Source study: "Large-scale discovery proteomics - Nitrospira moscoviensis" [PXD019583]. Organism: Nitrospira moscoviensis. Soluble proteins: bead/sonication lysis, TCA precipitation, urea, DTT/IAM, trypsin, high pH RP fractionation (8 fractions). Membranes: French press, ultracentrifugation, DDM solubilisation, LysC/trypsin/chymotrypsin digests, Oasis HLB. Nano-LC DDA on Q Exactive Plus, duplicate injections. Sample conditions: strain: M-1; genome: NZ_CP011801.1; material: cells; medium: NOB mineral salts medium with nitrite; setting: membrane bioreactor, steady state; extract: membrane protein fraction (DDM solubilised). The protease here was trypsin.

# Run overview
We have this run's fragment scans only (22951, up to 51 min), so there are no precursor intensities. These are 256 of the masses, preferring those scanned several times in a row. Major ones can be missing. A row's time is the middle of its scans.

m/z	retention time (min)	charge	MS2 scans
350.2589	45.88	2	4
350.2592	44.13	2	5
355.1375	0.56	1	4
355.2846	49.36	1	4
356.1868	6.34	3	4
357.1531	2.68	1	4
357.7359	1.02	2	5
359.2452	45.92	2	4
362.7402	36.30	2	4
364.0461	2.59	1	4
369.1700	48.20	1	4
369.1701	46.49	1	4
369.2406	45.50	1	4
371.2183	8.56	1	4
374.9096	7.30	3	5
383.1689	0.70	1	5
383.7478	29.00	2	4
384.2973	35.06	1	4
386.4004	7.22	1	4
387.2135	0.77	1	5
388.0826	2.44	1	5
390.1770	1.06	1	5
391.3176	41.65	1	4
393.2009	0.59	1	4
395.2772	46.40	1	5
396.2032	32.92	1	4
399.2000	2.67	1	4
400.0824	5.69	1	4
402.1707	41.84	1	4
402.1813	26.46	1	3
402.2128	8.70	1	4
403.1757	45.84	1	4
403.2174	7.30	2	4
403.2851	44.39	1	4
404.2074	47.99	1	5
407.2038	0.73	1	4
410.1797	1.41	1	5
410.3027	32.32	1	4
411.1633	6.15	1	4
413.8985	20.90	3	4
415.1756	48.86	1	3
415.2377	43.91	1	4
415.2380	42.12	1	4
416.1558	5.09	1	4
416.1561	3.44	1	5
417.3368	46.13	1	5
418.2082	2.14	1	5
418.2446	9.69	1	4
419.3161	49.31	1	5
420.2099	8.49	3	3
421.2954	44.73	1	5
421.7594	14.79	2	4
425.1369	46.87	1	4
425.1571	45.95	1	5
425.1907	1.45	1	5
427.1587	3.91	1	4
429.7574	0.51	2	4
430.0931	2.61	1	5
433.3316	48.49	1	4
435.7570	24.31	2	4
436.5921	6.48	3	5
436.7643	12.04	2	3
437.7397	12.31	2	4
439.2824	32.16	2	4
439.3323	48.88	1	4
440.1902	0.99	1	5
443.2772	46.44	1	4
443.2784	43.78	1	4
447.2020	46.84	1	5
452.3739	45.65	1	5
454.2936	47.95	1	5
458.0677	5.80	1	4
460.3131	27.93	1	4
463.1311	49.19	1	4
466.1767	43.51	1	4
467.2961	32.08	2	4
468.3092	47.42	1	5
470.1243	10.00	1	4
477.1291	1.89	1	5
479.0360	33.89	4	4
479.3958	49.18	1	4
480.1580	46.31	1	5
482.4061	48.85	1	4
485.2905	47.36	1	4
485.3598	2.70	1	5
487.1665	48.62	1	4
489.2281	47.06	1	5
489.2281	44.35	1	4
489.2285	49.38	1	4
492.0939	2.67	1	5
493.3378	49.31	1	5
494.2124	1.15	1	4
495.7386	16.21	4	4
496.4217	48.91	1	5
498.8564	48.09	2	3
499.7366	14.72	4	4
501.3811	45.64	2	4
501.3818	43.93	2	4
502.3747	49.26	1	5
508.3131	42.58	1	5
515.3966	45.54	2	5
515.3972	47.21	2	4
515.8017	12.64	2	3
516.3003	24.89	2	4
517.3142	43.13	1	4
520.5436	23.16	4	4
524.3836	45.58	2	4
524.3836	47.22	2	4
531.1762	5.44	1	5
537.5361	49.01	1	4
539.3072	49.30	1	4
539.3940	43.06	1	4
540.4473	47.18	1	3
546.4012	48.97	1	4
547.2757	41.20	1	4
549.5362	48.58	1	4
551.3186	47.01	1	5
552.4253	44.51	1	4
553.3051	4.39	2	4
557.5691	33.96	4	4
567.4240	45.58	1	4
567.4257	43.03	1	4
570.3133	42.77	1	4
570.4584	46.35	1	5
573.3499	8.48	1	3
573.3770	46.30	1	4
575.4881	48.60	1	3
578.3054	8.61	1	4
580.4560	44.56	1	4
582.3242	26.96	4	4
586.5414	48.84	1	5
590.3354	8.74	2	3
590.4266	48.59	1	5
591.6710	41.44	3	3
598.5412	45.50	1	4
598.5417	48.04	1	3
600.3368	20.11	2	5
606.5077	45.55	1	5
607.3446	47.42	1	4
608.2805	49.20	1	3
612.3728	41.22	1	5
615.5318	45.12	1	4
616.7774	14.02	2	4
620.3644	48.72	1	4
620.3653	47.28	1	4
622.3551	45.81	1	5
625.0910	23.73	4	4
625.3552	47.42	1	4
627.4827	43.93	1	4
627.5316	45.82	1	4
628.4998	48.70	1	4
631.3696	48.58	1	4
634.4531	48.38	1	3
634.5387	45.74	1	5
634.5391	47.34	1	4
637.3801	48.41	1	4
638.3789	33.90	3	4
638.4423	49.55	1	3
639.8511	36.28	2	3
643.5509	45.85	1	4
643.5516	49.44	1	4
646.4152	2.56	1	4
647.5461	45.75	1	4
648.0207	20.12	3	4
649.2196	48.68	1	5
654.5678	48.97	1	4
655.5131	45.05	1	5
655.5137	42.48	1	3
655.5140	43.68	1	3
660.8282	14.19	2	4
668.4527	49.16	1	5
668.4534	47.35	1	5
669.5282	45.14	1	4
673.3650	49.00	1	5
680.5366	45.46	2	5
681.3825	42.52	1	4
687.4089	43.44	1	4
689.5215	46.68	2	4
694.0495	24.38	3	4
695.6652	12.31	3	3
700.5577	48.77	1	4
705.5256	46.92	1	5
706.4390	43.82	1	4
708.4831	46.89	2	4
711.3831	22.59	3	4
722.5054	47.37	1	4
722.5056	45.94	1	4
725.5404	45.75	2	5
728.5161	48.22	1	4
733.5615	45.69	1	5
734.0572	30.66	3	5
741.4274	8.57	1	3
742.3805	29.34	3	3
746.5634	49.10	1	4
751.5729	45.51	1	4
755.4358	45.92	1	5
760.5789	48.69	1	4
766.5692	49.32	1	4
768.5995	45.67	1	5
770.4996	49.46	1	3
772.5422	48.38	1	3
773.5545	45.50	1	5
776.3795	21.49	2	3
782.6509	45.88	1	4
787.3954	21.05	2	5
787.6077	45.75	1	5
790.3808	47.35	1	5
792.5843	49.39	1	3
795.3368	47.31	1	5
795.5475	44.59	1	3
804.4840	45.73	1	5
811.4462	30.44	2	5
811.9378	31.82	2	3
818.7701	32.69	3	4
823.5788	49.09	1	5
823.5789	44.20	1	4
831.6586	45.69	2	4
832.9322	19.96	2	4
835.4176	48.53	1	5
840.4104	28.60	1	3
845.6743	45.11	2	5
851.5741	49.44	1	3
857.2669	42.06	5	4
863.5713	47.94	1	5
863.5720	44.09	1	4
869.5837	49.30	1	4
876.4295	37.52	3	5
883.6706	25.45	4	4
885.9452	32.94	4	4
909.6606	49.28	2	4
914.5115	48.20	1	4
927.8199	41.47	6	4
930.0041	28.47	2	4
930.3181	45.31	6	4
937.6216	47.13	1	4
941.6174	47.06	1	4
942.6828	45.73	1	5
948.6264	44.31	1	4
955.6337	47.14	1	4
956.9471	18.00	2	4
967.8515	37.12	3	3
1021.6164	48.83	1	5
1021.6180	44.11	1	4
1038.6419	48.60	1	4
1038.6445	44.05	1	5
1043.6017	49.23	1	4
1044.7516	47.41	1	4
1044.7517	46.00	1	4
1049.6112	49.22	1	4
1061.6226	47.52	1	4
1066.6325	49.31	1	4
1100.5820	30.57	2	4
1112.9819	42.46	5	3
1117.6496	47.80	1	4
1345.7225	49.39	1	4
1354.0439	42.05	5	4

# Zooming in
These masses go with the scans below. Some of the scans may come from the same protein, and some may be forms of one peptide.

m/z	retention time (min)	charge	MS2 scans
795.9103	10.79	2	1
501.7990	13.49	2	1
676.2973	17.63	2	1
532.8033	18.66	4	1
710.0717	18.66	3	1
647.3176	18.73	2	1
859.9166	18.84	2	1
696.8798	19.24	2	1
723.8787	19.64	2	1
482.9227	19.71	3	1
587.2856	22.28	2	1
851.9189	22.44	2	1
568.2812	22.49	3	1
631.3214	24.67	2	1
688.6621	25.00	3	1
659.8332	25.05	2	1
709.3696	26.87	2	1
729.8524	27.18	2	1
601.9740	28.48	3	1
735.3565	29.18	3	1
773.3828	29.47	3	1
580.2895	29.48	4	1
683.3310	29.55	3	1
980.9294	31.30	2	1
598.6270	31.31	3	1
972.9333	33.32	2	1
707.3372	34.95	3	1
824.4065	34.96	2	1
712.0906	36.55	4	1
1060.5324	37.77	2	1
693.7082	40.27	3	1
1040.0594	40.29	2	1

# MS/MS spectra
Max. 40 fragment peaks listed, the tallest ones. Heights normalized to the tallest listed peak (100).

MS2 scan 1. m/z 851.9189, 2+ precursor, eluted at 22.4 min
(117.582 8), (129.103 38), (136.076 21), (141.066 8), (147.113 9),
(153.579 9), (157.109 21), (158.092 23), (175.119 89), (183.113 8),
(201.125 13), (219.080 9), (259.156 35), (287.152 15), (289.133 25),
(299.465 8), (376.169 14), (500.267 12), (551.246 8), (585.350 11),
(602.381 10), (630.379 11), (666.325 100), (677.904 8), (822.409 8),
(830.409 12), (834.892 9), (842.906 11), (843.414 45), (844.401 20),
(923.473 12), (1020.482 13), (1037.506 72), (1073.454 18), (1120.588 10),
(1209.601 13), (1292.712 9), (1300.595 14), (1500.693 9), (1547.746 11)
Fragment assignments: 136.076 -> immonium Y, 157.109 -> y1-H2O, 158.092 -> y1-NH3, 175.119 -> y1, 219.080 -> SM internal, 287.152 -> b2-NH3, 289.133 -> y2-NH3, 376.169 -> y3-NH3, 500.267 -> b4-NH3, 602.381 -> a5, 630.379 -> b5, 666.325 -> y6, 842.906 -> p-H2O^2, 843.414 -> p-NH3^2, 1020.482 -> b8-NH3, 1037.506 -> b8, 1073.454 -> y9, 1209.601 -> b10, 1300.595 -> y11
Proposed sequence: RFVNIYEDTATSMR - 0.90
Source protein: Putative Nitrite oxidoreductase, beta subunit (NITMOv2_4533, A0A0K2GJX9)

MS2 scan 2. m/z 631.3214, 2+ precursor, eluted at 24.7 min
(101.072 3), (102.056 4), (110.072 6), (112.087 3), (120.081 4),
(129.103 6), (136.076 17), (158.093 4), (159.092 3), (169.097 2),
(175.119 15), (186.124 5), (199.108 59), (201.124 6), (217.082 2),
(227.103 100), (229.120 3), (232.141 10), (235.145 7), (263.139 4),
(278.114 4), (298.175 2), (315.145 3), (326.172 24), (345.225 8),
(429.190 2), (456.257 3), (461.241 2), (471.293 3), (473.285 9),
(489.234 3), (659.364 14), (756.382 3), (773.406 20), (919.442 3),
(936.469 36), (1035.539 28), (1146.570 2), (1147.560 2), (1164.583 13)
Fragment assignments: 101.072 -> immonium Q, 102.056 -> immonium E, 112.087 -> immonium R-NH3, 136.076 -> immonium Y, 158.093 -> y1-NH3, 159.092 -> immonium W, 175.119 -> y1, 199.108 -> a2, 201.124 -> EV-CO internal, 227.103 -> b2, 229.120 -> EV internal, 232.141 -> y2, 235.145 -> VY-CO internal, 263.139 -> VY internal, 278.114 -> YN internal, 298.175 -> a3, 315.145 -> WQ internal, 326.172 -> b3, 345.225 -> y3, 429.190 -> NWQ internal, 456.257 -> y4-NH3, 461.241 -> a4, 473.285 -> y4, 489.234 -> b4, 659.364 -> y5, 756.382 -> y6-NH3, 773.406 -> y6, 919.442 -> y7-NH3, 936.469 -> y7, 1035.539 -> y8, 1146.570 -> y9-H2O, 1147.560 -> y9-NH3, 1164.583 -> y9
Proposed sequence: PEVYNWQLGR - 0.99
Source protein: Putative Nitrite oxidoreductase, beta subunit (NITMOv2_4533, A0A0K2GJX9)

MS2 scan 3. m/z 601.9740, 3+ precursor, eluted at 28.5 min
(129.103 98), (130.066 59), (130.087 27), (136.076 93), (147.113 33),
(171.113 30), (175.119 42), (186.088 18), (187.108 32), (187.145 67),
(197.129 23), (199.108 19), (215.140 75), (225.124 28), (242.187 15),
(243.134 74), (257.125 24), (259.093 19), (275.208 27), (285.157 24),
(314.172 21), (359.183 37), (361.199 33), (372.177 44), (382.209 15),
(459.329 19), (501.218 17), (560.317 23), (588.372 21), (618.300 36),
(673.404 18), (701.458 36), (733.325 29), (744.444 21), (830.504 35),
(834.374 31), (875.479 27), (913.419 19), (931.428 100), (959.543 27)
Fragment assignments: 129.103 -> a2, 136.076 -> immonium Y, 175.119 -> y1, 257.125 -> GQA internal, 285.157 -> b3, 361.199 -> y2, 618.300 -> y4, 733.325 -> y5, 834.374 -> y6, 913.419 -> y7-H2O, 931.428 -> y7
Proposed sequence: VGQAAIGYIPTDQEWR - 0.90
Source protein: Putative Nitrite oxidoreductase, beta subunit (NITMOv2_4533, A0A0K2GJX9)

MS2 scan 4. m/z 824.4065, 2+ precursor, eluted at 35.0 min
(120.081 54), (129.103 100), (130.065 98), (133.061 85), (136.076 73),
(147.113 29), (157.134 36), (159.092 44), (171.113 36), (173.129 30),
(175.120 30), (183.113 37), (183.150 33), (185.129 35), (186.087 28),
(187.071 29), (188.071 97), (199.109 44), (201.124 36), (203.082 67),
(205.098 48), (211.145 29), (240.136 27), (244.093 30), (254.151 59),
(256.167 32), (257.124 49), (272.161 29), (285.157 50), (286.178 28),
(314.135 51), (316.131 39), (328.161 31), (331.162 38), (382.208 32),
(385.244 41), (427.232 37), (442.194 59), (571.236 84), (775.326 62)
Relative to scan 3, this peptide measures about 156.10 Da lighter. The peaks in common include scan 3's b3. Shifted by that mass: scan 3's y2 to 205.098 (y1 here), y7 to 775.326 (y6 here).
Fragment assignments: 129.103 -> a2, 136.076 -> immonium Y, 159.092 -> immonium W, 205.098 -> y1, 256.167 -> AAI internal, 257.124 -> GQA internal, 285.157 -> b3, 314.135 -> PTD internal, 316.131 -> y2-H2O, 328.161 -> GQAA internal, 427.232 -> b5, 442.194 -> PTDQ internal, 571.236 -> PTDQE internal, 775.326 -> y6
Proposed sequence: VGQAAIGYIPTDQEW - 0.80 / another sequence or form - 0.20
Source protein: Putative Nitrite oxidoreductase, beta subunit (NITMOv2_4533, A0A0K2GJX9), if the peptide is right

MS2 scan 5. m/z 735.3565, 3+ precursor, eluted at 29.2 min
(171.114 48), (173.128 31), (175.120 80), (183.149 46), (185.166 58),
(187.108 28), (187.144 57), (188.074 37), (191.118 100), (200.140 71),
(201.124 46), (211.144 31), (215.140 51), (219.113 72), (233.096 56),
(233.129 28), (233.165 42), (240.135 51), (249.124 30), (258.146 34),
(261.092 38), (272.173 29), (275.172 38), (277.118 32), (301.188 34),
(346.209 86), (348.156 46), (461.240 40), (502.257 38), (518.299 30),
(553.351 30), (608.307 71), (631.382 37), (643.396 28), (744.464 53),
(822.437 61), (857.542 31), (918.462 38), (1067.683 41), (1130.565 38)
Fragment assignments: no ion series assigned
Proposed sequence: no reliable match

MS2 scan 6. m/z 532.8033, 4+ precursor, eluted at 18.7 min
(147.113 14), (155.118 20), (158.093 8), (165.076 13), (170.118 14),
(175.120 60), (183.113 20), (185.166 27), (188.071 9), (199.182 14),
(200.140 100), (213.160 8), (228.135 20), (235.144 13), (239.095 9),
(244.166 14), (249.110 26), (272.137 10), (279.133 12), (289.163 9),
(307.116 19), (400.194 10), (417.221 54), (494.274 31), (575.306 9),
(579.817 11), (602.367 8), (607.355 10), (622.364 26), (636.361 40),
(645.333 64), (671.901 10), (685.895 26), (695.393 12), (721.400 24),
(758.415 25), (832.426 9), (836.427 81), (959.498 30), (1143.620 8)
Fragment assignments: 158.093 -> y1-NH3, 175.120 -> y1, 183.113 -> b2-NH3, 185.166 -> IV-CO internal, 200.140 -> b2, 213.160 -> IV internal, 272.137 -> y2-NH3, 289.163 -> y2, 400.194 -> y3-NH3, 417.221 -> y3, 579.817 -> b10^2, 636.361 -> b11^2, 645.333 -> y5, 685.895 -> b12^2, 758.415 -> y6
Proposed sequence: KAIYKRPEDGIVLIDQNR - 0.90
Source protein: Putative Nitrite oxidoreductase, beta subunit (NITMOv2_4533, A0A0K2GJX9)

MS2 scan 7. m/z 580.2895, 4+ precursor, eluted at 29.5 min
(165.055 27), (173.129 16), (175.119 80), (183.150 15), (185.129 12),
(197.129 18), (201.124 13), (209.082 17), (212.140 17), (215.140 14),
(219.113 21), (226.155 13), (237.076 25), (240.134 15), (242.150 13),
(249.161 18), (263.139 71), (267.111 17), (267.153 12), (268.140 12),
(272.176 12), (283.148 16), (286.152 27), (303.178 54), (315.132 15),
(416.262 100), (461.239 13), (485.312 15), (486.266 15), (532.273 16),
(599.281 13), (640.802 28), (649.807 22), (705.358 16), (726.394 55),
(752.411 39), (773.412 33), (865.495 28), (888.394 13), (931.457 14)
Fragment assignments: 173.129 -> SL-CO internal, 175.119 -> y1, 201.124 -> SL internal, 242.150 -> LQ internal, 267.111 -> EH internal, 286.152 -> y2-NH3, 303.178 -> y2, 416.262 -> y3, 599.281 -> b11^2, 640.802 -> b12-H2O^2, 649.807 -> b12^2, 705.358 -> b7, 726.394 -> y5, 931.457 -> b9
Proposed sequence: KMTGSSLPEHETFFFYLQR - 0.90
Source protein: Putative Nitrite oxidoreductase, beta subunit (NITMOv2_4533, A0A0K2GJX9)

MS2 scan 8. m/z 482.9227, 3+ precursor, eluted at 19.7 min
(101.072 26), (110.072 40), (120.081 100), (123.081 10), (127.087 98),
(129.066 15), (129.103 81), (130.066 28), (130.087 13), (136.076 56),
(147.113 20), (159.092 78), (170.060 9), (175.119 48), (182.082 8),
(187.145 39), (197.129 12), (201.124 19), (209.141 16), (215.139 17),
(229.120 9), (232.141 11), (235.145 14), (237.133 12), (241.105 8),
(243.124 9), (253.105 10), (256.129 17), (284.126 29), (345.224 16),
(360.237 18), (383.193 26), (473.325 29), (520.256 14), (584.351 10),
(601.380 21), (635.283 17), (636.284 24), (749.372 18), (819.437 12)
Fragment assignments: 101.072 -> immonium Q, 127.087 -> a1, 129.103 -> y1-H2O, 130.087 -> y1-NH3, 136.076 -> immonium Y, 147.113 -> y1, 159.092 -> immonium W, 256.129 -> a2, 284.126 -> b2, 360.237 -> y3, 383.193 -> b3, 473.325 -> y4, 584.351 -> y5-NH3, 601.380 -> y5
Proposed sequence: (cam)-PEVYNWQLGRK - 0.60 / PE(cam)VYNWQLGRK - 0.15 / another sequence or form - 0.25
Source protein: Putative Nitrite oxidoreductase, beta subunit (NITMOv2_4533, A0A0K2GJX9), if the peptide is right

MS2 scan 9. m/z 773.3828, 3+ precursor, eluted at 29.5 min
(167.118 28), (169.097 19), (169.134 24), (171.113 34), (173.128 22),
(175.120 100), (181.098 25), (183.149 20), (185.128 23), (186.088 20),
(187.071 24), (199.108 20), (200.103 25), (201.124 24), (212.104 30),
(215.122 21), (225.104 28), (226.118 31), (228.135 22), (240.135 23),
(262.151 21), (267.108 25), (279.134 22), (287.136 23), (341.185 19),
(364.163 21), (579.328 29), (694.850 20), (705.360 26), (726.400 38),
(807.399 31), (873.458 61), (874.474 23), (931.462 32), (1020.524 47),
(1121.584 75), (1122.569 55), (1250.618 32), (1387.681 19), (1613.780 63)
Same neutral mass as scan 7, at another charge and at about the same time. Recurring here: that scan's b7, b9, y1 and y5.
Fragment assignments: 173.128 -> SL-CO internal, 175.120 -> y1, 181.098 -> b3^2, 201.124 -> SL internal, 267.108 -> EH internal, 364.163 -> PEH internal, 579.328 -> y4, 705.360 -> b7, 726.400 -> y5, 807.399 -> y12^2, 873.458 -> y6, 931.462 -> b9, 1020.524 -> y7, 1121.584 -> y8, 1250.618 -> y9, 1387.681 -> y10, 1613.780 -> y12
Proposed sequence: KMTGSSLPEHETFFFYLQR - 0.99
Source protein: Putative Nitrite oxidoreductase, beta subunit (NITMOv2_4533, A0A0K2GJX9)

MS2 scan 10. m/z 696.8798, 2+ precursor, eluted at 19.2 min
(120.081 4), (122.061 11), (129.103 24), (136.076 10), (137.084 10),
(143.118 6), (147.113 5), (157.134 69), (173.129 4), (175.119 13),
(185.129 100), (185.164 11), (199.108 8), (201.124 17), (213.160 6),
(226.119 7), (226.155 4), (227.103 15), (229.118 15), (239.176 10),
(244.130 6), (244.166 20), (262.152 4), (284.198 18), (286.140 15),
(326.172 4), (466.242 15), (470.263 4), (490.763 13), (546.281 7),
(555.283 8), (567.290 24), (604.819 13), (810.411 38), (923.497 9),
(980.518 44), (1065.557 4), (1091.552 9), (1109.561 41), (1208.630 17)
Fragment assignments: 120.081 -> immonium F, 157.134 -> a2, 175.119 -> y1, 185.129 -> b2, 185.164 -> LV-CO internal, 201.124 -> VE-CO internal, 213.160 -> LV internal, 229.118 -> VE internal, 244.130 -> DK internal, 262.152 -> y2, 284.198 -> b3, 286.140 -> VEG internal, 466.242 -> y4, 470.263 -> b5, 490.763 -> y9^2, 546.281 -> y10-H2O^2, 555.283 -> y10^2, 567.290 -> y5, 604.819 -> y11^2, 810.411 -> y7, 923.497 -> y8, 980.518 -> y9, 1091.552 -> y10-H2O, 1109.561 -> y10, 1208.630 -> y11
Proposed sequence: ALVEGIDKTGFSR - 0.99
Source protein: Putative Nitrite oxidoreductase, beta subunit (NITMOv2_4533, A0A0K2GJX9)

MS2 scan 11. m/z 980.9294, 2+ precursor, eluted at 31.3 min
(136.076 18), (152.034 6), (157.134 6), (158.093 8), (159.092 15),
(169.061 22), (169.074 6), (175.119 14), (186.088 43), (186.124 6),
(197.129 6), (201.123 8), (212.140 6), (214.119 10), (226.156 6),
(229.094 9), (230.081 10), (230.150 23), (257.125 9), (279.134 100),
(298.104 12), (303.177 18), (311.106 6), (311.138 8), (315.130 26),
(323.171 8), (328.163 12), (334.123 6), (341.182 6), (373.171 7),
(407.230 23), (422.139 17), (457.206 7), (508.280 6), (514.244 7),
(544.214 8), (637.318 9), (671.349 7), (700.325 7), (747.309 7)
Fragment assignments: 136.076 -> immonium Y, 158.093 -> a2, 159.092 -> immonium W, 169.061 -> b2-NH3, 186.088 -> b2, 186.124 -> NV-CO internal, 212.140 -> TK-H2O internal, 214.119 -> NV internal, 226.156 -> KP internal, 229.094 -> NN internal, 230.150 -> TK internal, 279.134 -> y2, 298.104 -> b3-NH3, 311.106 -> YM(ox) internal, 315.130 -> b3, 328.163 -> NNV internal, 334.123 -> M(ox)W internal, 407.230 -> y3, 457.206 -> NNVE internal, 508.280 -> y4, 514.244 -> WNNV internal, 637.318 -> y5, 747.309 -> b6-CH4SO
Proposed sequence: GQEYM(ox)WWNNVETKPY - 0.80 / another sequence or form - 0.20
Source protein: Putative Nitrite oxidoreductase, beta subunit (NITMOv2_4533, A0A0K2GJX9), if the peptide is right

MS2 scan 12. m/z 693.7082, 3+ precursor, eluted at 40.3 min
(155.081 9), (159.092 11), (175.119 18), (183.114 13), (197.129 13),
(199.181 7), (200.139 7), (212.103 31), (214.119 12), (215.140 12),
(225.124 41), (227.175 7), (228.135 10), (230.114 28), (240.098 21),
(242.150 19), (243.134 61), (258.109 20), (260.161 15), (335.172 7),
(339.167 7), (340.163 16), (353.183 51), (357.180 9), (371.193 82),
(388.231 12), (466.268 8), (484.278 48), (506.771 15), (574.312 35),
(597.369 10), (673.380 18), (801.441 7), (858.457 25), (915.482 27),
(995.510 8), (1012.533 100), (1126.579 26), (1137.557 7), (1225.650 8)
Fragment assignments: 155.081 -> PG internal, 159.092 -> immonium W, 175.119 -> y1, 199.181 -> LI-CO internal, 200.139 -> QV-CO internal, 212.103 -> NP internal, 214.119 -> VN internal, 215.140 -> a2, 225.124 -> b2-H2O, 227.175 -> LI internal, 228.135 -> QV internal, 230.114 -> TQ internal, 240.098 -> EQ-H2O internal, 242.150 -> QL internal, 243.134 -> b2, 258.109 -> EQ internal, 339.167 -> EQV-H2O internal, 340.163 -> PGGQ internal, 353.183 -> b3-H2O, 357.180 -> EQV internal, 371.193 -> b3, 388.231 -> y3, 466.268 -> b4-H2O, 484.278 -> b4, 506.771 -> y9^2, 574.312 -> y4, 673.380 -> y5, 801.441 -> y6, 858.457 -> y7, 915.482 -> y8, 995.510 -> y9-NH3, 1012.533 -> y9, 1126.579 -> y10, 1225.650 -> y11
Proposed sequence: (fo)-ITQLIEQVNPGGQVWNVR - 0.90
Source protein: Putative Nitrite oxidoreductase, beta subunit (NITMOv2_4533, A0A0K2GJX9)

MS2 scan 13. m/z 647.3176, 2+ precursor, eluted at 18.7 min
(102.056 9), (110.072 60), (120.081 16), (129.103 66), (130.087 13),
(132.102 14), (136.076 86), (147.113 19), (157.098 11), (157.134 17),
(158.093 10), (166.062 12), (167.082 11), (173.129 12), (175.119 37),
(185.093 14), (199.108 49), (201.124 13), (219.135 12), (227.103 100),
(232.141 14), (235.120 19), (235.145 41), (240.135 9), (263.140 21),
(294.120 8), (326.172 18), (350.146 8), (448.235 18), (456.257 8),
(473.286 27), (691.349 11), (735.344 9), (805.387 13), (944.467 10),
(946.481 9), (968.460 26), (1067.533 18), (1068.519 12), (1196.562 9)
Compared with scan 2, this peptide measures about 31.99 Da heavier. The peaks in common include scan 2's b2, b3, y1, y2 and y4. Shifted by that mass: scan 2's y5 to 691.349, y6 to 805.387, y7 to 968.460, y8 to 1067.533, y9 to 1196.562.
Fragment assignments: 102.056 -> immonium E, 136.076 -> immonium Y, 158.093 -> y1-NH3, 175.119 -> y1, 199.108 -> a2, 227.103 -> b2, 232.141 -> y2, 235.145 -> VY-CO internal, 263.140 -> VY internal, 326.172 -> b3, 456.257 -> y4-NH3, 473.286 -> y4, 691.349 -> y5, 805.387 -> y6, 968.460 -> y7, 1067.533 -> y8, 1196.562 -> y9
Proposed sequence: PEVYNW(diox)QLGR - 0.90
Source protein: Putative Nitrite oxidoreductase, beta subunit (NITMOv2_4533, A0A0K2GJX9)

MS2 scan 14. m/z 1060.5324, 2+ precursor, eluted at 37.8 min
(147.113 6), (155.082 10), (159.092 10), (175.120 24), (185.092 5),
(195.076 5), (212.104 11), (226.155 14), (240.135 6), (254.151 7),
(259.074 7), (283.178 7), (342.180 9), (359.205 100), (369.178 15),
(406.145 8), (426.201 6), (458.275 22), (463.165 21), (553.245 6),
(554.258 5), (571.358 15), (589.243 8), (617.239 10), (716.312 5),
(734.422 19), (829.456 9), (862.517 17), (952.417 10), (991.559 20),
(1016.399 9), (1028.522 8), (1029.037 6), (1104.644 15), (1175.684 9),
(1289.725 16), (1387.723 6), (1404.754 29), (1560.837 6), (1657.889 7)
Fragment assignments: 155.082 -> GP internal, 175.120 -> y1, 185.092 -> PS internal, 195.076 -> b2-CH4SO, 212.104 -> GPG internal, 254.151 -> PGV internal, 259.074 -> b2, 342.180 -> y3-NH3, 359.205 -> y3, 369.178 -> PGVD internal, 406.145 -> b3, 458.275 -> y4, 463.165 -> b4, 553.245 -> b6-CH4SO, 554.258 -> PGVDNA internal, 571.358 -> y5, 589.243 -> a6, 617.239 -> b6, 716.312 -> b7, 734.422 -> y6, 829.456 -> y15^2, 862.517 -> y7, 952.417 -> b10-CH4SO, 991.559 -> y8, 1104.644 -> y9, 1175.684 -> y10, 1289.725 -> y11, 1387.723 -> y12-NH3, 1404.754 -> y12, 1560.837 -> y14, 1657.889 -> y15
Proposed sequence: (pyro)-QM(ox)FGPGVDNAIEKYLVPSR - 0.99
Source protein: Putative Nitrite oxidoreductase, beta subunit (NITMOv2_4533, A0A0K2GJX9)

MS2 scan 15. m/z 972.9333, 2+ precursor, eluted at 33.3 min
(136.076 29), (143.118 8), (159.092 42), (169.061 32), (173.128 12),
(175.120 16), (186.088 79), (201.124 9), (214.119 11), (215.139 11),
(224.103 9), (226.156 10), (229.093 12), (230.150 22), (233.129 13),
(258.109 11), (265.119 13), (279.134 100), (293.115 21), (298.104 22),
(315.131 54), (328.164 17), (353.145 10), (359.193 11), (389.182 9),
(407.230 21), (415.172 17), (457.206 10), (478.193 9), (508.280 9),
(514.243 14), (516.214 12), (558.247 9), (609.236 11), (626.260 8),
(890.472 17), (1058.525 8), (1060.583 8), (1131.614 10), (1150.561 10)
Fragment assignments: 136.076 -> immonium Y, 159.092 -> immonium W, 169.061 -> b2-NH3, 186.088 -> b2, 214.119 -> NV internal, 226.156 -> KP internal, 229.093 -> NN internal, 230.150 -> TK internal, 258.109 -> QE internal, 265.119 -> EY-CO internal, 279.134 -> y2, 293.115 -> EY internal, 298.104 -> b3-NH3, 315.131 -> b3, 328.164 -> NNV internal, 359.193 -> ETK internal, 407.230 -> y3, 415.172 -> WNN internal, 457.206 -> NNVE internal, 478.193 -> b4, 508.280 -> y4, 514.243 -> WNNV internal, 609.236 -> b5, 1150.561 -> y9
Proposed sequence: GQEYMWWNNVETKPY - 0.99
Source protein: Putative Nitrite oxidoreductase, beta subunit (NITMOv2_4533, A0A0K2GJX9)

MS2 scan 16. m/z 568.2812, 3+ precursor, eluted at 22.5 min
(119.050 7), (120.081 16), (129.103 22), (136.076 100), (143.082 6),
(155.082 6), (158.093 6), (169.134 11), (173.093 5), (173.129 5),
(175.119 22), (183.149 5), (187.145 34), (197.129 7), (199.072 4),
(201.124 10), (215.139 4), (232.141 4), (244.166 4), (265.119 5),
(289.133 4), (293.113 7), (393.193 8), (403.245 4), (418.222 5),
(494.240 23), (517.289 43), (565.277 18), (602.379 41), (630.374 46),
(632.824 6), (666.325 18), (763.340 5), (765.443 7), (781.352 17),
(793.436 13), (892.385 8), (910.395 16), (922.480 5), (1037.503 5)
Same neutral mass as scan 1, at another charge and at about the same time. The peaks in common include scan 1's b5, b8, y1 and y6.
Fragment assignments: 120.081 -> immonium F, 136.076 -> immonium Y, 155.082 -> TA-H2O internal, 158.093 -> y1-NH3, 173.093 -> TA internal, 175.119 -> y1, 265.119 -> YE-CO internal, 289.133 -> y2-NH3, 293.113 -> YE internal, 393.193 -> y3, 403.245 -> b3, 494.240 -> y4, 517.289 -> b4, 565.277 -> y5, 602.379 -> a5, 630.374 -> b5, 666.325 -> y6, 763.340 -> y7-H2O, 765.443 -> a6, 781.352 -> y7, 793.436 -> b6, 892.385 -> y8-H2O, 910.395 -> y8, 922.480 -> b7, 1037.503 -> b8
Proposed sequence: RFVNIYEDTATSMR - 0.99
Source protein: Putative Nitrite oxidoreductase, beta subunit (NITMOv2_4533, A0A0K2GJX9)

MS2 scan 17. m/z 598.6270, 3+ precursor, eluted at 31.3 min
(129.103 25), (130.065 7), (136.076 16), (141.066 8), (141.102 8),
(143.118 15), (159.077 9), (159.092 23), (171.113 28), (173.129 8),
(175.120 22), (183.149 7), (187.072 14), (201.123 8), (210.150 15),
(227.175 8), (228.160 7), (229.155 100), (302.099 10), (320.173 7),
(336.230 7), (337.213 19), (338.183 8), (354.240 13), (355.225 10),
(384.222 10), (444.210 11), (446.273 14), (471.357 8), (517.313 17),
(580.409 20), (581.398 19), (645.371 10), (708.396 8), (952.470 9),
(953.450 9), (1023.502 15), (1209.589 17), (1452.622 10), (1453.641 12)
Fragment assignments: 143.118 -> a2, 159.092 -> immonium W, 171.113 -> b2, 229.155 -> y2, 302.099 -> GED internal, 708.396 -> y5, 952.470 -> y7, 1023.502 -> y8, 1209.589 -> y9
Proposed sequence: IGEDGLWAEDRWHPL - 0.90
Source protein: Putative Nitrite oxidoreductase, beta subunit (NITMOv2_4533, A0A0K2GJX9)

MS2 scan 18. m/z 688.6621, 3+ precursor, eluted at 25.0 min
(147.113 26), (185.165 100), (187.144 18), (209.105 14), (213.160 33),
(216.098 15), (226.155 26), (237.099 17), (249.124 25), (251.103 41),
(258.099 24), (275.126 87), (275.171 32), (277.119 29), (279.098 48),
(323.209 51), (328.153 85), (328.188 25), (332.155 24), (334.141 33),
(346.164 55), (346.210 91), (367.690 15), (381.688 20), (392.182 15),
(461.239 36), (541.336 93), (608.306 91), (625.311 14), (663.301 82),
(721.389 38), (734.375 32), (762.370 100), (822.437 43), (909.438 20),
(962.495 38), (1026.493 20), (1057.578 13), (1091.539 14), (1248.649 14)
Fragment assignments: 147.113 -> y1, 209.105 -> HA internal, 249.124 -> FE-CO internal, 275.126 -> b2, 275.171 -> y3, 277.119 -> FE internal, 328.153 -> b3-H2O, 332.155 -> b6^2, 334.141 -> FEG internal, 346.164 -> b3, 346.210 -> y4, 381.688 -> b7^2, 461.239 -> y5, 608.306 -> y6, 663.301 -> b6, 721.389 -> y7, 734.375 -> a7, 762.370 -> b7, 822.437 -> y8, 909.438 -> b8, 962.495 -> y10-CH4SO, 1026.493 -> y10, 1091.539 -> y11-CH4SO
Proposed sequence: HHAPYGVFEGM(ox)TIFDAGAK - 0.99
Source protein: Putative Nitrite oxidoreductase, beta subunit (NITMOv2_4533, A0A0K2GJX9)

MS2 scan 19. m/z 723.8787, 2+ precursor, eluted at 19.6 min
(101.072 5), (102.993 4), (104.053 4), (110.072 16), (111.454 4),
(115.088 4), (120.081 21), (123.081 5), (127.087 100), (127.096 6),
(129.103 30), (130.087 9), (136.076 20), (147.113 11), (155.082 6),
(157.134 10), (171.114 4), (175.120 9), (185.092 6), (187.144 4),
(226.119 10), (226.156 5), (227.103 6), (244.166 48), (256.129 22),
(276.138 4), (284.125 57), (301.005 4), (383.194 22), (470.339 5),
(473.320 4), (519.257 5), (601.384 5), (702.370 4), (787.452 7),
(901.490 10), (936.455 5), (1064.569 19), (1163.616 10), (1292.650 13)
Fragment assignments: 101.072 -> immonium Q, 127.087 -> a1, 129.103 -> y1-H2O, 130.087 -> y1-NH3, 136.076 -> immonium Y, 147.113 -> y1, 155.082 -> b1, 171.114 -> LG internal, 256.129 -> a2, 284.125 -> b2, 383.194 -> b3, 473.320 -> y4, 601.384 -> y5, 787.452 -> y6, 901.490 -> y7, 1064.569 -> y8, 1163.616 -> y9
Proposed sequence: (cam)-PEVYNWQLGRK - 0.80 / PE(cam)VYNWQLGRK - 0.05 / another sequence or form - 0.15
Source protein: Putative Nitrite oxidoreductase, beta subunit (NITMOv2_4533, A0A0K2GJX9)

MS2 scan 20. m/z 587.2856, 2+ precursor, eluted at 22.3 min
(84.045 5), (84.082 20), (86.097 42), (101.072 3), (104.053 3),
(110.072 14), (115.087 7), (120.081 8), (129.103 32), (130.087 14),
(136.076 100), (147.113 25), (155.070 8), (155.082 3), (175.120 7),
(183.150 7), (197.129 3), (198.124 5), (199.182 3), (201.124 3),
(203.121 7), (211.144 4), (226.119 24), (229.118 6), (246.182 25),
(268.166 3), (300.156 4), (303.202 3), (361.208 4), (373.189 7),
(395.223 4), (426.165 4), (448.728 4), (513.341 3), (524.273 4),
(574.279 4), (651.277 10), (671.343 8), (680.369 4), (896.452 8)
Fragment assignments: 84.045 -> immonium Q-NH3, 84.082 -> immonium K-NH3, 101.072 -> immonium Q, 120.081 -> immonium F, 129.103 -> y1-H2O, 130.087 -> y1-NH3, 136.076 -> immonium Y, 147.113 -> y1, 198.124 -> PQ-CO internal, 226.119 -> PQ internal, 246.182 -> y2, 361.208 -> y3, 373.189 -> PQF internal, 426.165 -> FYD internal, 448.728 -> y7^2, 524.273 -> y4, 651.277 -> PQFYD internal, 671.343 -> y5, 896.452 -> y7
Proposed sequence: GGYPQFYDVK - 0.99
Source protein: Putative Nitrite oxidoreductase, beta subunit (NITMOv2_4533, A0A0K2GJX9)

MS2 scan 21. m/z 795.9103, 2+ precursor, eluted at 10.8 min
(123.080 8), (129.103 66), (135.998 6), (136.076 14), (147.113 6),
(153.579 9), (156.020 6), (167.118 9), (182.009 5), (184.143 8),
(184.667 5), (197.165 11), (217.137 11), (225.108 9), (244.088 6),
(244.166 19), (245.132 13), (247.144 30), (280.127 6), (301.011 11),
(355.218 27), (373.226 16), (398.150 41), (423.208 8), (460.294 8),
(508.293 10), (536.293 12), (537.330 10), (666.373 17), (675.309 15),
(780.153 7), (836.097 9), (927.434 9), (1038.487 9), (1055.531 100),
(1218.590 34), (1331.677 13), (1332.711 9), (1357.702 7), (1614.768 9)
Fragment assignments: 129.103 -> y1-H2O, 136.076 -> immonium Y, 147.113 -> y1, 217.137 -> ML-CO internal, 244.166 -> y2, 245.132 -> ML internal, 355.218 -> b3-H2O, 373.226 -> b3, 423.208 -> ERH internal, 508.293 -> a4, 536.293 -> b4, 537.330 -> y4, 666.373 -> y5, 675.309 -> PYEER internal, 1038.487 -> y8-NH3, 1055.531 -> y8, 1218.590 -> y9, 1331.677 -> y10
Proposed sequence: KMLYPYEERHPK - 0.99
Source protein: Putative Nitrite oxidoreductase, beta subunit (NITMOv2_4533, A0A0K2GJX9)

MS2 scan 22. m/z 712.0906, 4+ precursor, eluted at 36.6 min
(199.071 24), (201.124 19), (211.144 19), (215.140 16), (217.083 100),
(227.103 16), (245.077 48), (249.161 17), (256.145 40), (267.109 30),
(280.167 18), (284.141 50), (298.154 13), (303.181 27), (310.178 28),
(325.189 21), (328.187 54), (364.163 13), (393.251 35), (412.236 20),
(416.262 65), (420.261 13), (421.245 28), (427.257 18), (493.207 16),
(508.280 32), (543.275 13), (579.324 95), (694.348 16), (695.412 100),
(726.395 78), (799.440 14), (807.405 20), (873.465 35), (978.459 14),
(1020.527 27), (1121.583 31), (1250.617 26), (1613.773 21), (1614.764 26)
Against scan 7, the neutral mass is about 527.20 Da heavier. Recurring here: that scan's y2, y3 and y5.
Fragment assignments: 201.124 -> SL internal, 211.144 -> LP internal, 217.083 -> a2, 227.103 -> EP internal, 245.077 -> b2, 256.145 -> PW-CO internal, 267.109 -> EH internal, 284.141 -> PW internal, 303.181 -> y2, 364.163 -> PEH internal, 412.236 -> PWK internal, 416.262 -> y3, 493.207 -> PEHE internal, 543.275 -> PWKM internal, 579.324 -> y4, 694.348 -> y10^2, 726.395 -> y5, 807.405 -> y12^2, 873.465 -> y6, 1020.527 -> y7, 1121.583 -> y8, 1250.617 -> y9, 1613.773 -> y12, 1614.764 -> y12 M+1
Proposed sequence: DEPWKMTGSSLPEHETFFFYLQR - 0.99
Source protein: Putative Nitrite oxidoreductase, beta subunit (NITMOv2_4533, A0A0K2GJX9)

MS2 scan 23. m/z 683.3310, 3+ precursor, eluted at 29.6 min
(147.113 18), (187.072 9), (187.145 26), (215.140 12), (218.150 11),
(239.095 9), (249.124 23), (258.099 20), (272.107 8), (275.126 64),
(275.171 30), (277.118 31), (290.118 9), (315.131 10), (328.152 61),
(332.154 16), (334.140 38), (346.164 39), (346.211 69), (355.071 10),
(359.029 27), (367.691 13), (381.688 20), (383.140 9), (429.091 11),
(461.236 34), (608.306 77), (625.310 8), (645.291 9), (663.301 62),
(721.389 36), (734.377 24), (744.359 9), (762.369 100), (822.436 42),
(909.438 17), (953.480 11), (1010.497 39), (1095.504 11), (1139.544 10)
Against scan 18, the neutral mass is about 15.99 Da lighter. Recurring here: scan 18's b8, y1, y3, y4, y5, y6, y7 and y8. Shifted by that mass: that scan's y10 to 1010.497.
Fragment assignments: 147.113 -> y1, 187.072 -> EG internal, 187.145 -> TI-CO internal, 215.140 -> TI internal, 218.150 -> y2, 249.124 -> FE-CO internal, 272.107 -> GMT-H2O internal, 275.126 -> b2, 275.171 -> y3, 277.118 -> FE internal, 290.118 -> GMT internal, 315.131 -> DAGA internal, 328.152 -> b3-H2O, 332.154 -> b6^2, 334.140 -> FEG internal, 346.164 -> b3, 346.211 -> y4, 381.688 -> b7^2, 461.236 -> y5, 608.306 -> y6, 645.291 -> b6-H2O, 663.301 -> b6, 721.389 -> y7, 734.377 -> a7, 744.359 -> b7-H2O, 762.369 -> b7, 822.436 -> y8, 909.438 -> b8, 953.480 -> y9, 1010.497 -> y10, 1095.504 -> b10, 1139.544 -> y11
Proposed sequence: HHAPYGVFEGMTIFDAGAK - 0.99
Source protein: Putative Nitrite oxidoreductase, beta subunit (NITMOv2_4533, A0A0K2GJX9)

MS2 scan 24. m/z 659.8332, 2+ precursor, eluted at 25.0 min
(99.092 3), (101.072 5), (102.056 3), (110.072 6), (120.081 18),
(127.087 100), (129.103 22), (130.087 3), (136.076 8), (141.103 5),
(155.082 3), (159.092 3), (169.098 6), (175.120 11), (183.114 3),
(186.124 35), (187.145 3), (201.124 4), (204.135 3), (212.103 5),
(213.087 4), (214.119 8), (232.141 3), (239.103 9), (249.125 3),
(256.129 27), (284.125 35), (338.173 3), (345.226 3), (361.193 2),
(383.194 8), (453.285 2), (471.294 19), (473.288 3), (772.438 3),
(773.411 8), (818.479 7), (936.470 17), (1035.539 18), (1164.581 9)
Compared with scan 2, the neutral mass is about 57.02 Da heavier. Recurring here: that scan's y1, y2, y3, y4, y6, y7, y8 and y9. Moved by the same mass: that scan's b2 to 284.125, b3 to 383.194.
Fragment assignments: 101.072 -> immonium Q, 102.056 -> immonium E, 127.087 -> a1, 136.076 -> immonium Y, 155.082 -> b1, 159.092 -> immonium W, 175.120 -> y1, 232.141 -> y2, 256.129 -> a2, 284.125 -> b2, 345.226 -> y3, 383.194 -> b3, 473.288 -> y4, 773.411 -> y6, 936.470 -> y7, 1035.539 -> y8, 1164.581 -> y9
Proposed sequence: (cam)-PEVYNWQLGR - 0.85 / another sequence or form - 0.15
Source protein: Putative Nitrite oxidoreductase, beta subunit (NITMOv2_4533, A0A0K2GJX9)

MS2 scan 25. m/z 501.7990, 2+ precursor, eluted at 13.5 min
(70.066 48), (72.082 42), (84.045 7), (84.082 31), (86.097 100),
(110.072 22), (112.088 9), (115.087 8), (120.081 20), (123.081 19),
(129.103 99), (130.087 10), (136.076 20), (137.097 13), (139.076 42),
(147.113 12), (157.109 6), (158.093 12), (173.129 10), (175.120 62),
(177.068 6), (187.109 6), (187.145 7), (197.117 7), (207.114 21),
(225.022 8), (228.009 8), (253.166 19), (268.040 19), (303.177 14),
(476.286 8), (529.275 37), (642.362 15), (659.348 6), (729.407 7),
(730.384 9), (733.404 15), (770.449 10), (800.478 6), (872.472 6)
Fragment assignments: 72.082 -> immonium V, 84.045 -> immonium Q-NH3, 86.097 -> immonium L/I, 112.088 -> immonium R-NH3, 157.109 -> y1-H2O, 158.093 -> y1-NH3, 175.120 -> y1, 253.166 -> b2-NH3, 729.407 -> b6, 733.404 -> y6, 872.472 -> y7-NH3
Proposed sequence: IRMQSLVR - 0.90
Source protein: Putative Nitrite oxidoreductase, beta subunit (NITMOv2_4533, A0A0K2GJX9)

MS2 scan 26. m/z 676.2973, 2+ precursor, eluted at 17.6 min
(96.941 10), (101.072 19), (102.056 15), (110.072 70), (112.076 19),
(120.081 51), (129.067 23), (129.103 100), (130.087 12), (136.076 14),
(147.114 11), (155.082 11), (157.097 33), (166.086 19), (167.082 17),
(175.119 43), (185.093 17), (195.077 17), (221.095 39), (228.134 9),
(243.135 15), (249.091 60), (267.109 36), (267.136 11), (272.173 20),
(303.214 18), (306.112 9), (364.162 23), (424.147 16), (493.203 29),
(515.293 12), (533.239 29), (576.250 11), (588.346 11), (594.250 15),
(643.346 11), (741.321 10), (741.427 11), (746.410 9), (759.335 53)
Fragment assignments: 102.056 -> immonium E, 110.072 -> immonium H, 120.081 -> immonium F, 166.086 -> y1, 185.093 -> b2-CH4SO, 221.095 -> a2, 249.091 -> b2, 267.136 -> y2, 306.112 -> b3, 364.162 -> PEH internal, 493.203 -> PEHE internal, 533.239 -> y4, 594.250 -> PEHET internal, 741.321 -> y6-H2O, 759.335 -> y6
Proposed sequence: M(ox)TGSSLPEHETF - 0.99
Source protein: Putative Nitrite oxidoreductase, beta subunit (NITMOv2_4533, A0A0K2GJX9)

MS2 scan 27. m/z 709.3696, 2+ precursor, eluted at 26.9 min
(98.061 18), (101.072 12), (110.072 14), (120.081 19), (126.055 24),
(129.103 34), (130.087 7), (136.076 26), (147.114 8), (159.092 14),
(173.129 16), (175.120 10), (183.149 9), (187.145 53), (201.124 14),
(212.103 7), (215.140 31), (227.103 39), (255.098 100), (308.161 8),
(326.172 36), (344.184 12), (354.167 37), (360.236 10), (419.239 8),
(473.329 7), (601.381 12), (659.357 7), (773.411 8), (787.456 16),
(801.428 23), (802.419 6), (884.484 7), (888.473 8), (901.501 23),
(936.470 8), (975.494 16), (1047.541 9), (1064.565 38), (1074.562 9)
Fragment assignments: 98.061 -> a1, 101.072 -> immonium Q, 126.055 -> b1, 129.103 -> y1-H2O, 130.087 -> y1-NH3, 136.076 -> immonium Y, 147.114 -> y1, 159.092 -> immonium W, 227.103 -> a2, 255.098 -> b2, 326.172 -> a3, 354.167 -> b3, 360.236 -> y3, 601.381 -> y5, 787.456 -> y6, 884.484 -> y7-NH3, 901.501 -> y7, 1047.541 -> y8-NH3, 1064.565 -> y8
Proposed sequence: (fo)-PEVYNWQLGRK - 0.85 / another sequence or form - 0.15
Source protein: Putative Nitrite oxidoreductase, beta subunit (NITMOv2_4533, A0A0K2GJX9)

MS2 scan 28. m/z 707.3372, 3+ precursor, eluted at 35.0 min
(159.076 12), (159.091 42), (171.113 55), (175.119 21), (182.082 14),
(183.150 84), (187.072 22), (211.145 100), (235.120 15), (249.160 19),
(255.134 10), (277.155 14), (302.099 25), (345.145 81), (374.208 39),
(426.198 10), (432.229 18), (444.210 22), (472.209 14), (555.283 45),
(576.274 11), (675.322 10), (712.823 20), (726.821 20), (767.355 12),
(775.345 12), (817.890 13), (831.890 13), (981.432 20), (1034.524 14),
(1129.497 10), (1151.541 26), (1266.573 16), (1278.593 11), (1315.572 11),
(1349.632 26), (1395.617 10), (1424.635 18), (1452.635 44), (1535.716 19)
Against scan 17, this peptide measures about 326.13 Da heavier. Shared peaks include scan 17's b2. Shifted by that mass: that scan's y2 to 555.283 (y4 here), y5 to 1034.524 (y7 here), y7 to 1278.593 (y9 here), y8 to 1349.632 (y10 here), y9 to 1535.716 (y11 here).
Fragment assignments: 159.091 -> immonium W, 171.113 -> b2, 182.082 -> y1, 302.099 -> GED internal, 345.145 -> y2, 374.208 -> PLY internal, 444.210 -> a5, 472.209 -> b5, 555.283 -> y4, 675.322 -> y10^2, 831.890 -> b14^2, 1034.524 -> y7, 1278.593 -> y9, 1349.632 -> y10, 1535.716 -> y11
Proposed sequence: IGEDGLWAEDRWHPLYY - 0.99
Source protein: Putative Nitrite oxidoreductase, beta subunit (NITMOv2_4533, A0A0K2GJX9)

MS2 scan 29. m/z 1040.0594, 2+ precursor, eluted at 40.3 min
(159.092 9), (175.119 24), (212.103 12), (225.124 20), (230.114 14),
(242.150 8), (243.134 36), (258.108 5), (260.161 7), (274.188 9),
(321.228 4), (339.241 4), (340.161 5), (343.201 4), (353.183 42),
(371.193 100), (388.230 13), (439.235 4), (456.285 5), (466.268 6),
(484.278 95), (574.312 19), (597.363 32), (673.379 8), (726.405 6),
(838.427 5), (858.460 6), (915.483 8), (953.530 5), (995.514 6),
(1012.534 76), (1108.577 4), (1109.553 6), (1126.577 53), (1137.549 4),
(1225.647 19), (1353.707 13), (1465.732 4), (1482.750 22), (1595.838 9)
Same neutral mass as scan 12, in a different charge state and at about the same time. Shared peaks include that scan's y3, y4, y5, y7, y8, y9, y10 and y11.
Fragment assignments: 159.092 -> immonium W, 175.119 -> y1, 212.103 -> NP internal, 225.124 -> b2-H2O, 230.114 -> TQ internal, 242.150 -> QL internal, 243.134 -> b2, 258.108 -> EQ internal, 274.188 -> y2, 340.161 -> PGGQ internal, 343.201 -> a3, 353.183 -> b3-H2O, 371.193 -> b3, 388.230 -> y3, 456.285 -> a4, 466.268 -> b4-H2O, 484.278 -> b4, 574.312 -> y4, 597.363 -> b5, 673.379 -> y5, 726.405 -> b6, 858.460 -> y7, 915.483 -> y8, 953.530 -> b8, 995.514 -> y9-NH3, 1012.534 -> y9, 1109.553 -> y10-NH3, 1126.577 -> y10, 1225.647 -> y11, 1353.707 -> y12, 1465.732 -> y13-NH3, 1482.750 -> y13, 1595.838 -> y14
Proposed sequence: (fo)-ITQLIEQVNPGGQVWNVR - 0.85 / another sequence or form - 0.15
Source protein: Putative Nitrite oxidoreductase, beta subunit (NITMOv2_4533, A0A0K2GJX9)

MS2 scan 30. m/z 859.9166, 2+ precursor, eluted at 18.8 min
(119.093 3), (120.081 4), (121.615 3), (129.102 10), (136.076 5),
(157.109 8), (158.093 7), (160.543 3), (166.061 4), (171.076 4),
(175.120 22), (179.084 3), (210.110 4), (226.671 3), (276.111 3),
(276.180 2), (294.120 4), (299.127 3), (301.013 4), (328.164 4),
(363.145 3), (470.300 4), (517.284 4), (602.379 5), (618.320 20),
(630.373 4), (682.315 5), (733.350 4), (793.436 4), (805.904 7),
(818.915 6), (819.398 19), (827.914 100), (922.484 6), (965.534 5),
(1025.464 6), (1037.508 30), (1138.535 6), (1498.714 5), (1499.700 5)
Relative to scan 1, this peptide measures about 16.00 Da heavier. Recurring here: that scan's b5, b8 and y1. Shifted by that mass: scan 1's y6 to 682.315.
Fragment assignments: 120.081 -> immonium F, 136.076 -> immonium Y, 157.109 -> y1-H2O, 158.093 -> y1-NH3, 175.120 -> y1, 276.180 -> a2, 517.284 -> b4, 602.379 -> a5, 618.320 -> y6-CH4SO, 630.373 -> b5, 682.315 -> y6, 733.350 -> y7-CH4SO, 793.436 -> b6, 827.914 -> p-CH4SO^2, 922.484 -> b7, 1037.508 -> b8, 1138.535 -> b9, 1498.714 -> y13-CH4SO
Proposed sequence: RFVNIYEDTATSM(ox)R - 0.99
Source protein: Putative Nitrite oxidoreductase, beta subunit (NITMOv2_4533, A0A0K2GJX9)

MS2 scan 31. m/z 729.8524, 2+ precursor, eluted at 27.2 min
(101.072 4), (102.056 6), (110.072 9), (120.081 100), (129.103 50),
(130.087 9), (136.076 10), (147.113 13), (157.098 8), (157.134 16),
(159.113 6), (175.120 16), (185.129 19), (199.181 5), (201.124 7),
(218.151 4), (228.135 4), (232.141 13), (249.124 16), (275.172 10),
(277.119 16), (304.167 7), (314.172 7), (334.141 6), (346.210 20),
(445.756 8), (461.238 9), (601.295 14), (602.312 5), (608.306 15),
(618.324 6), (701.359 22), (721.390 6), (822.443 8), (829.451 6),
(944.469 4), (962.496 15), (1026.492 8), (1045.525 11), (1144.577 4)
Against scan 18, this peptide measures about 605.27 Da lighter. Shared peaks include that scan's y1, y3, y4, y5, y6, y7, y8 and y10. Shifted by that mass: scan 18's b7 to 157.098 (b2 here), b8 to 304.167 (b3 here).
Fragment assignments: 102.056 -> immonium E, 120.081 -> immonium F, 129.103 -> a2, 130.087 -> y1-NH3, 147.113 -> y1, 157.098 -> b2, 201.124 -> y2-NH3, 218.151 -> y2, 249.124 -> FE-CO internal, 275.172 -> y3, 277.119 -> FE internal, 304.167 -> b3, 334.141 -> FEG internal, 346.210 -> y4, 461.238 -> y5, 608.306 -> y6, 721.390 -> y7, 822.443 -> y8, 962.496 -> y10-CH4SO, 1026.492 -> y10
Proposed sequence: GVFEGM(ox)TIFDAGAK - 0.99
Source protein: Putative Nitrite oxidoreductase, beta subunit (NITMOv2_4533, A0A0K2GJX9)

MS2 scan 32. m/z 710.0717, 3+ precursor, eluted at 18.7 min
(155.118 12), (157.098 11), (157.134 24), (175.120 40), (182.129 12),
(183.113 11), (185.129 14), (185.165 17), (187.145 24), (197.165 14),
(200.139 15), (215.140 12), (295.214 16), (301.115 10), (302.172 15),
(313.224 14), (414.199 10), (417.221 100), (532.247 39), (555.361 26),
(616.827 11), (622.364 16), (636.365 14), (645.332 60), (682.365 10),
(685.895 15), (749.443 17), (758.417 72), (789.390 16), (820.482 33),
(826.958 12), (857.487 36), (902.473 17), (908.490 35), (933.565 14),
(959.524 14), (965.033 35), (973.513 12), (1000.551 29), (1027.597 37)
Same neutral mass as scan 6, at another charge and at about the same time. Recurring here: that scan's b2, b11^2, b12^2, y1, y3, y5 and y6.
Fragment assignments: 157.134 -> AI-CO internal, 175.120 -> y1, 182.129 -> b2-H2O, 183.113 -> b2-NH3, 185.129 -> AI internal, 200.139 -> b2, 295.214 -> b3-H2O, 313.224 -> b3, 417.221 -> y3, 532.247 -> y4, 636.365 -> b11^2, 645.332 -> y5, 685.895 -> b12^2, 758.417 -> y6, 826.958 -> y14^2, 857.487 -> y7, 908.490 -> y15^2, 965.033 -> y16^2, 1000.551 -> y17^2, 1027.597 -> y9
Proposed sequence: KAIYKRPEDGIVLIDQNR - 0.99
Source protein: Putative Nitrite oxidoreductase, beta subunit (NITMOv2_4533, A0A0K2GJX9)

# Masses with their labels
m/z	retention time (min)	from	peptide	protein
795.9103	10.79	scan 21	KMLYPYEERHPK	Putative Nitrite oxidoreductase, beta subunit (A0A0K2GJX9)
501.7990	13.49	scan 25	IRMQSLVR	Putative Nitrite oxidoreductase, beta subunit (A0A0K2GJX9)
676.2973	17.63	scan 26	M(ox)TGSSLPEHETF	Putative Nitrite oxidoreductase, beta subunit (A0A0K2GJX9)
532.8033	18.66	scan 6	KAIYKRPEDGIVLIDQNR	Putative Nitrite oxidoreductase, beta subunit (A0A0K2GJX9)
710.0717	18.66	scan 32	KAIYKRPEDGIVLIDQNR	Putative Nitrite oxidoreductase, beta subunit (A0A0K2GJX9)
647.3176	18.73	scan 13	PEVYNW(diox)QLGR	Putative Nitrite oxidoreductase, beta subunit (A0A0K2GJX9)
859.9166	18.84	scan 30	RFVNIYEDTATSM(ox)R	Putative Nitrite oxidoreductase, beta subunit (A0A0K2GJX9)
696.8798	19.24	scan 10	ALVEGIDKTGFSR	Putative Nitrite oxidoreductase, beta subunit (A0A0K2GJX9)
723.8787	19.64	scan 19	(cam)-PEVYNWQLGRK (site uncertain)	Putative Nitrite oxidoreductase, beta subunit (A0A0K2GJX9)
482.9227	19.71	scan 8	(cam)-PEVYNWQLGRK (uncertain)	Putative Nitrite oxidoreductase, beta subunit (A0A0K2GJX9), if the peptide is right
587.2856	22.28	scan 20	GGYPQFYDVK	Putative Nitrite oxidoreductase, beta subunit (A0A0K2GJX9)
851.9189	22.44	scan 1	RFVNIYEDTATSMR	Putative Nitrite oxidoreductase, beta subunit (A0A0K2GJX9)
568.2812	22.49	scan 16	RFVNIYEDTATSMR	Putative Nitrite oxidoreductase, beta subunit (A0A0K2GJX9)
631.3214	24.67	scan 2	PEVYNWQLGR	Putative Nitrite oxidoreductase, beta subunit (A0A0K2GJX9)
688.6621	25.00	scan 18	HHAPYGVFEGM(ox)TIFDAGAK	Putative Nitrite oxidoreductase, beta subunit (A0A0K2GJX9)
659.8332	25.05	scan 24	(cam)-PEVYNWQLGR	Putative Nitrite oxidoreductase, beta subunit (A0A0K2GJX9)
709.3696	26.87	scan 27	(fo)-PEVYNWQLGRK	Putative Nitrite oxidoreductase, beta subunit (A0A0K2GJX9)
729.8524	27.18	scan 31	GVFEGM(ox)TIFDAGAK	Putative Nitrite oxidoreductase, beta subunit (A0A0K2GJX9)
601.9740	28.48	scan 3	VGQAAIGYIPTDQEWR	Putative Nitrite oxidoreductase, beta subunit (A0A0K2GJX9)
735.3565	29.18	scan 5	not assigned	-
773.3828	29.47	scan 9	KMTGSSLPEHETFFFYLQR	Putative Nitrite oxidoreductase, beta subunit (A0A0K2GJX9)
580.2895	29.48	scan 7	KMTGSSLPEHETFFFYLQR	Putative Nitrite oxidoreductase, beta subunit (A0A0K2GJX9)
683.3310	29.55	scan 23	HHAPYGVFEGMTIFDAGAK	Putative Nitrite oxidoreductase, beta subunit (A0A0K2GJX9)
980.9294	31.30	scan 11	GQEYM(ox)WWNNVETKPY (uncertain)	Putative Nitrite oxidoreductase, beta subunit (A0A0K2GJX9), if the peptide is right
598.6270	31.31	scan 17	IGEDGLWAEDRWHPL	Putative Nitrite oxidoreductase, beta subunit (A0A0K2GJX9)
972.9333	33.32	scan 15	GQEYMWWNNVETKPY	Putative Nitrite oxidoreductase, beta subunit (A0A0K2GJX9)
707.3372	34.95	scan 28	IGEDGLWAEDRWHPLYY	Putative Nitrite oxidoreductase, beta subunit (A0A0K2GJX9)
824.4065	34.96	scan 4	VGQAAIGYIPTDQEW (uncertain)	Putative Nitrite oxidoreductase, beta subunit (A0A0K2GJX9), if the peptide is right
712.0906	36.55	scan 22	DEPWKMTGSSLPEHETFFFYLQR	Putative Nitrite oxidoreductase, beta subunit (A0A0K2GJX9)
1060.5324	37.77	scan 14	(pyro)-QM(ox)FGPGVDNAIEKYLVPSR	Putative Nitrite oxidoreductase, beta subunit (A0A0K2GJX9)
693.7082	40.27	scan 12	(fo)-ITQLIEQVNPGGQVWNVR	Putative Nitrite oxidoreductase, beta subunit (A0A0K2GJX9)
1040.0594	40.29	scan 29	(fo)-ITQLIEQVNPGGQVWNVR	Putative Nitrite oxidoreductase, beta subunit (A0A0K2GJX9)

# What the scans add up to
- Scans 1, 2, 3, 6, 7, 9, 10, 12, 13, 14, 15, 16, 17, 18, 19, 20, 21, 22, 23, 24, 25, 26, 27, 28, 29, 30, 31 and 32: 19 peptides of Putative Nitrite oxidoreductase, beta subunit (NITMOv2_4533, A0A0K2GJX9). These scans cover residues 2-23, 54-96, 101-184, 201-218, 277-301 and 337-355 of its 429 residues. Scans 4, 8 and 11 may belong here too.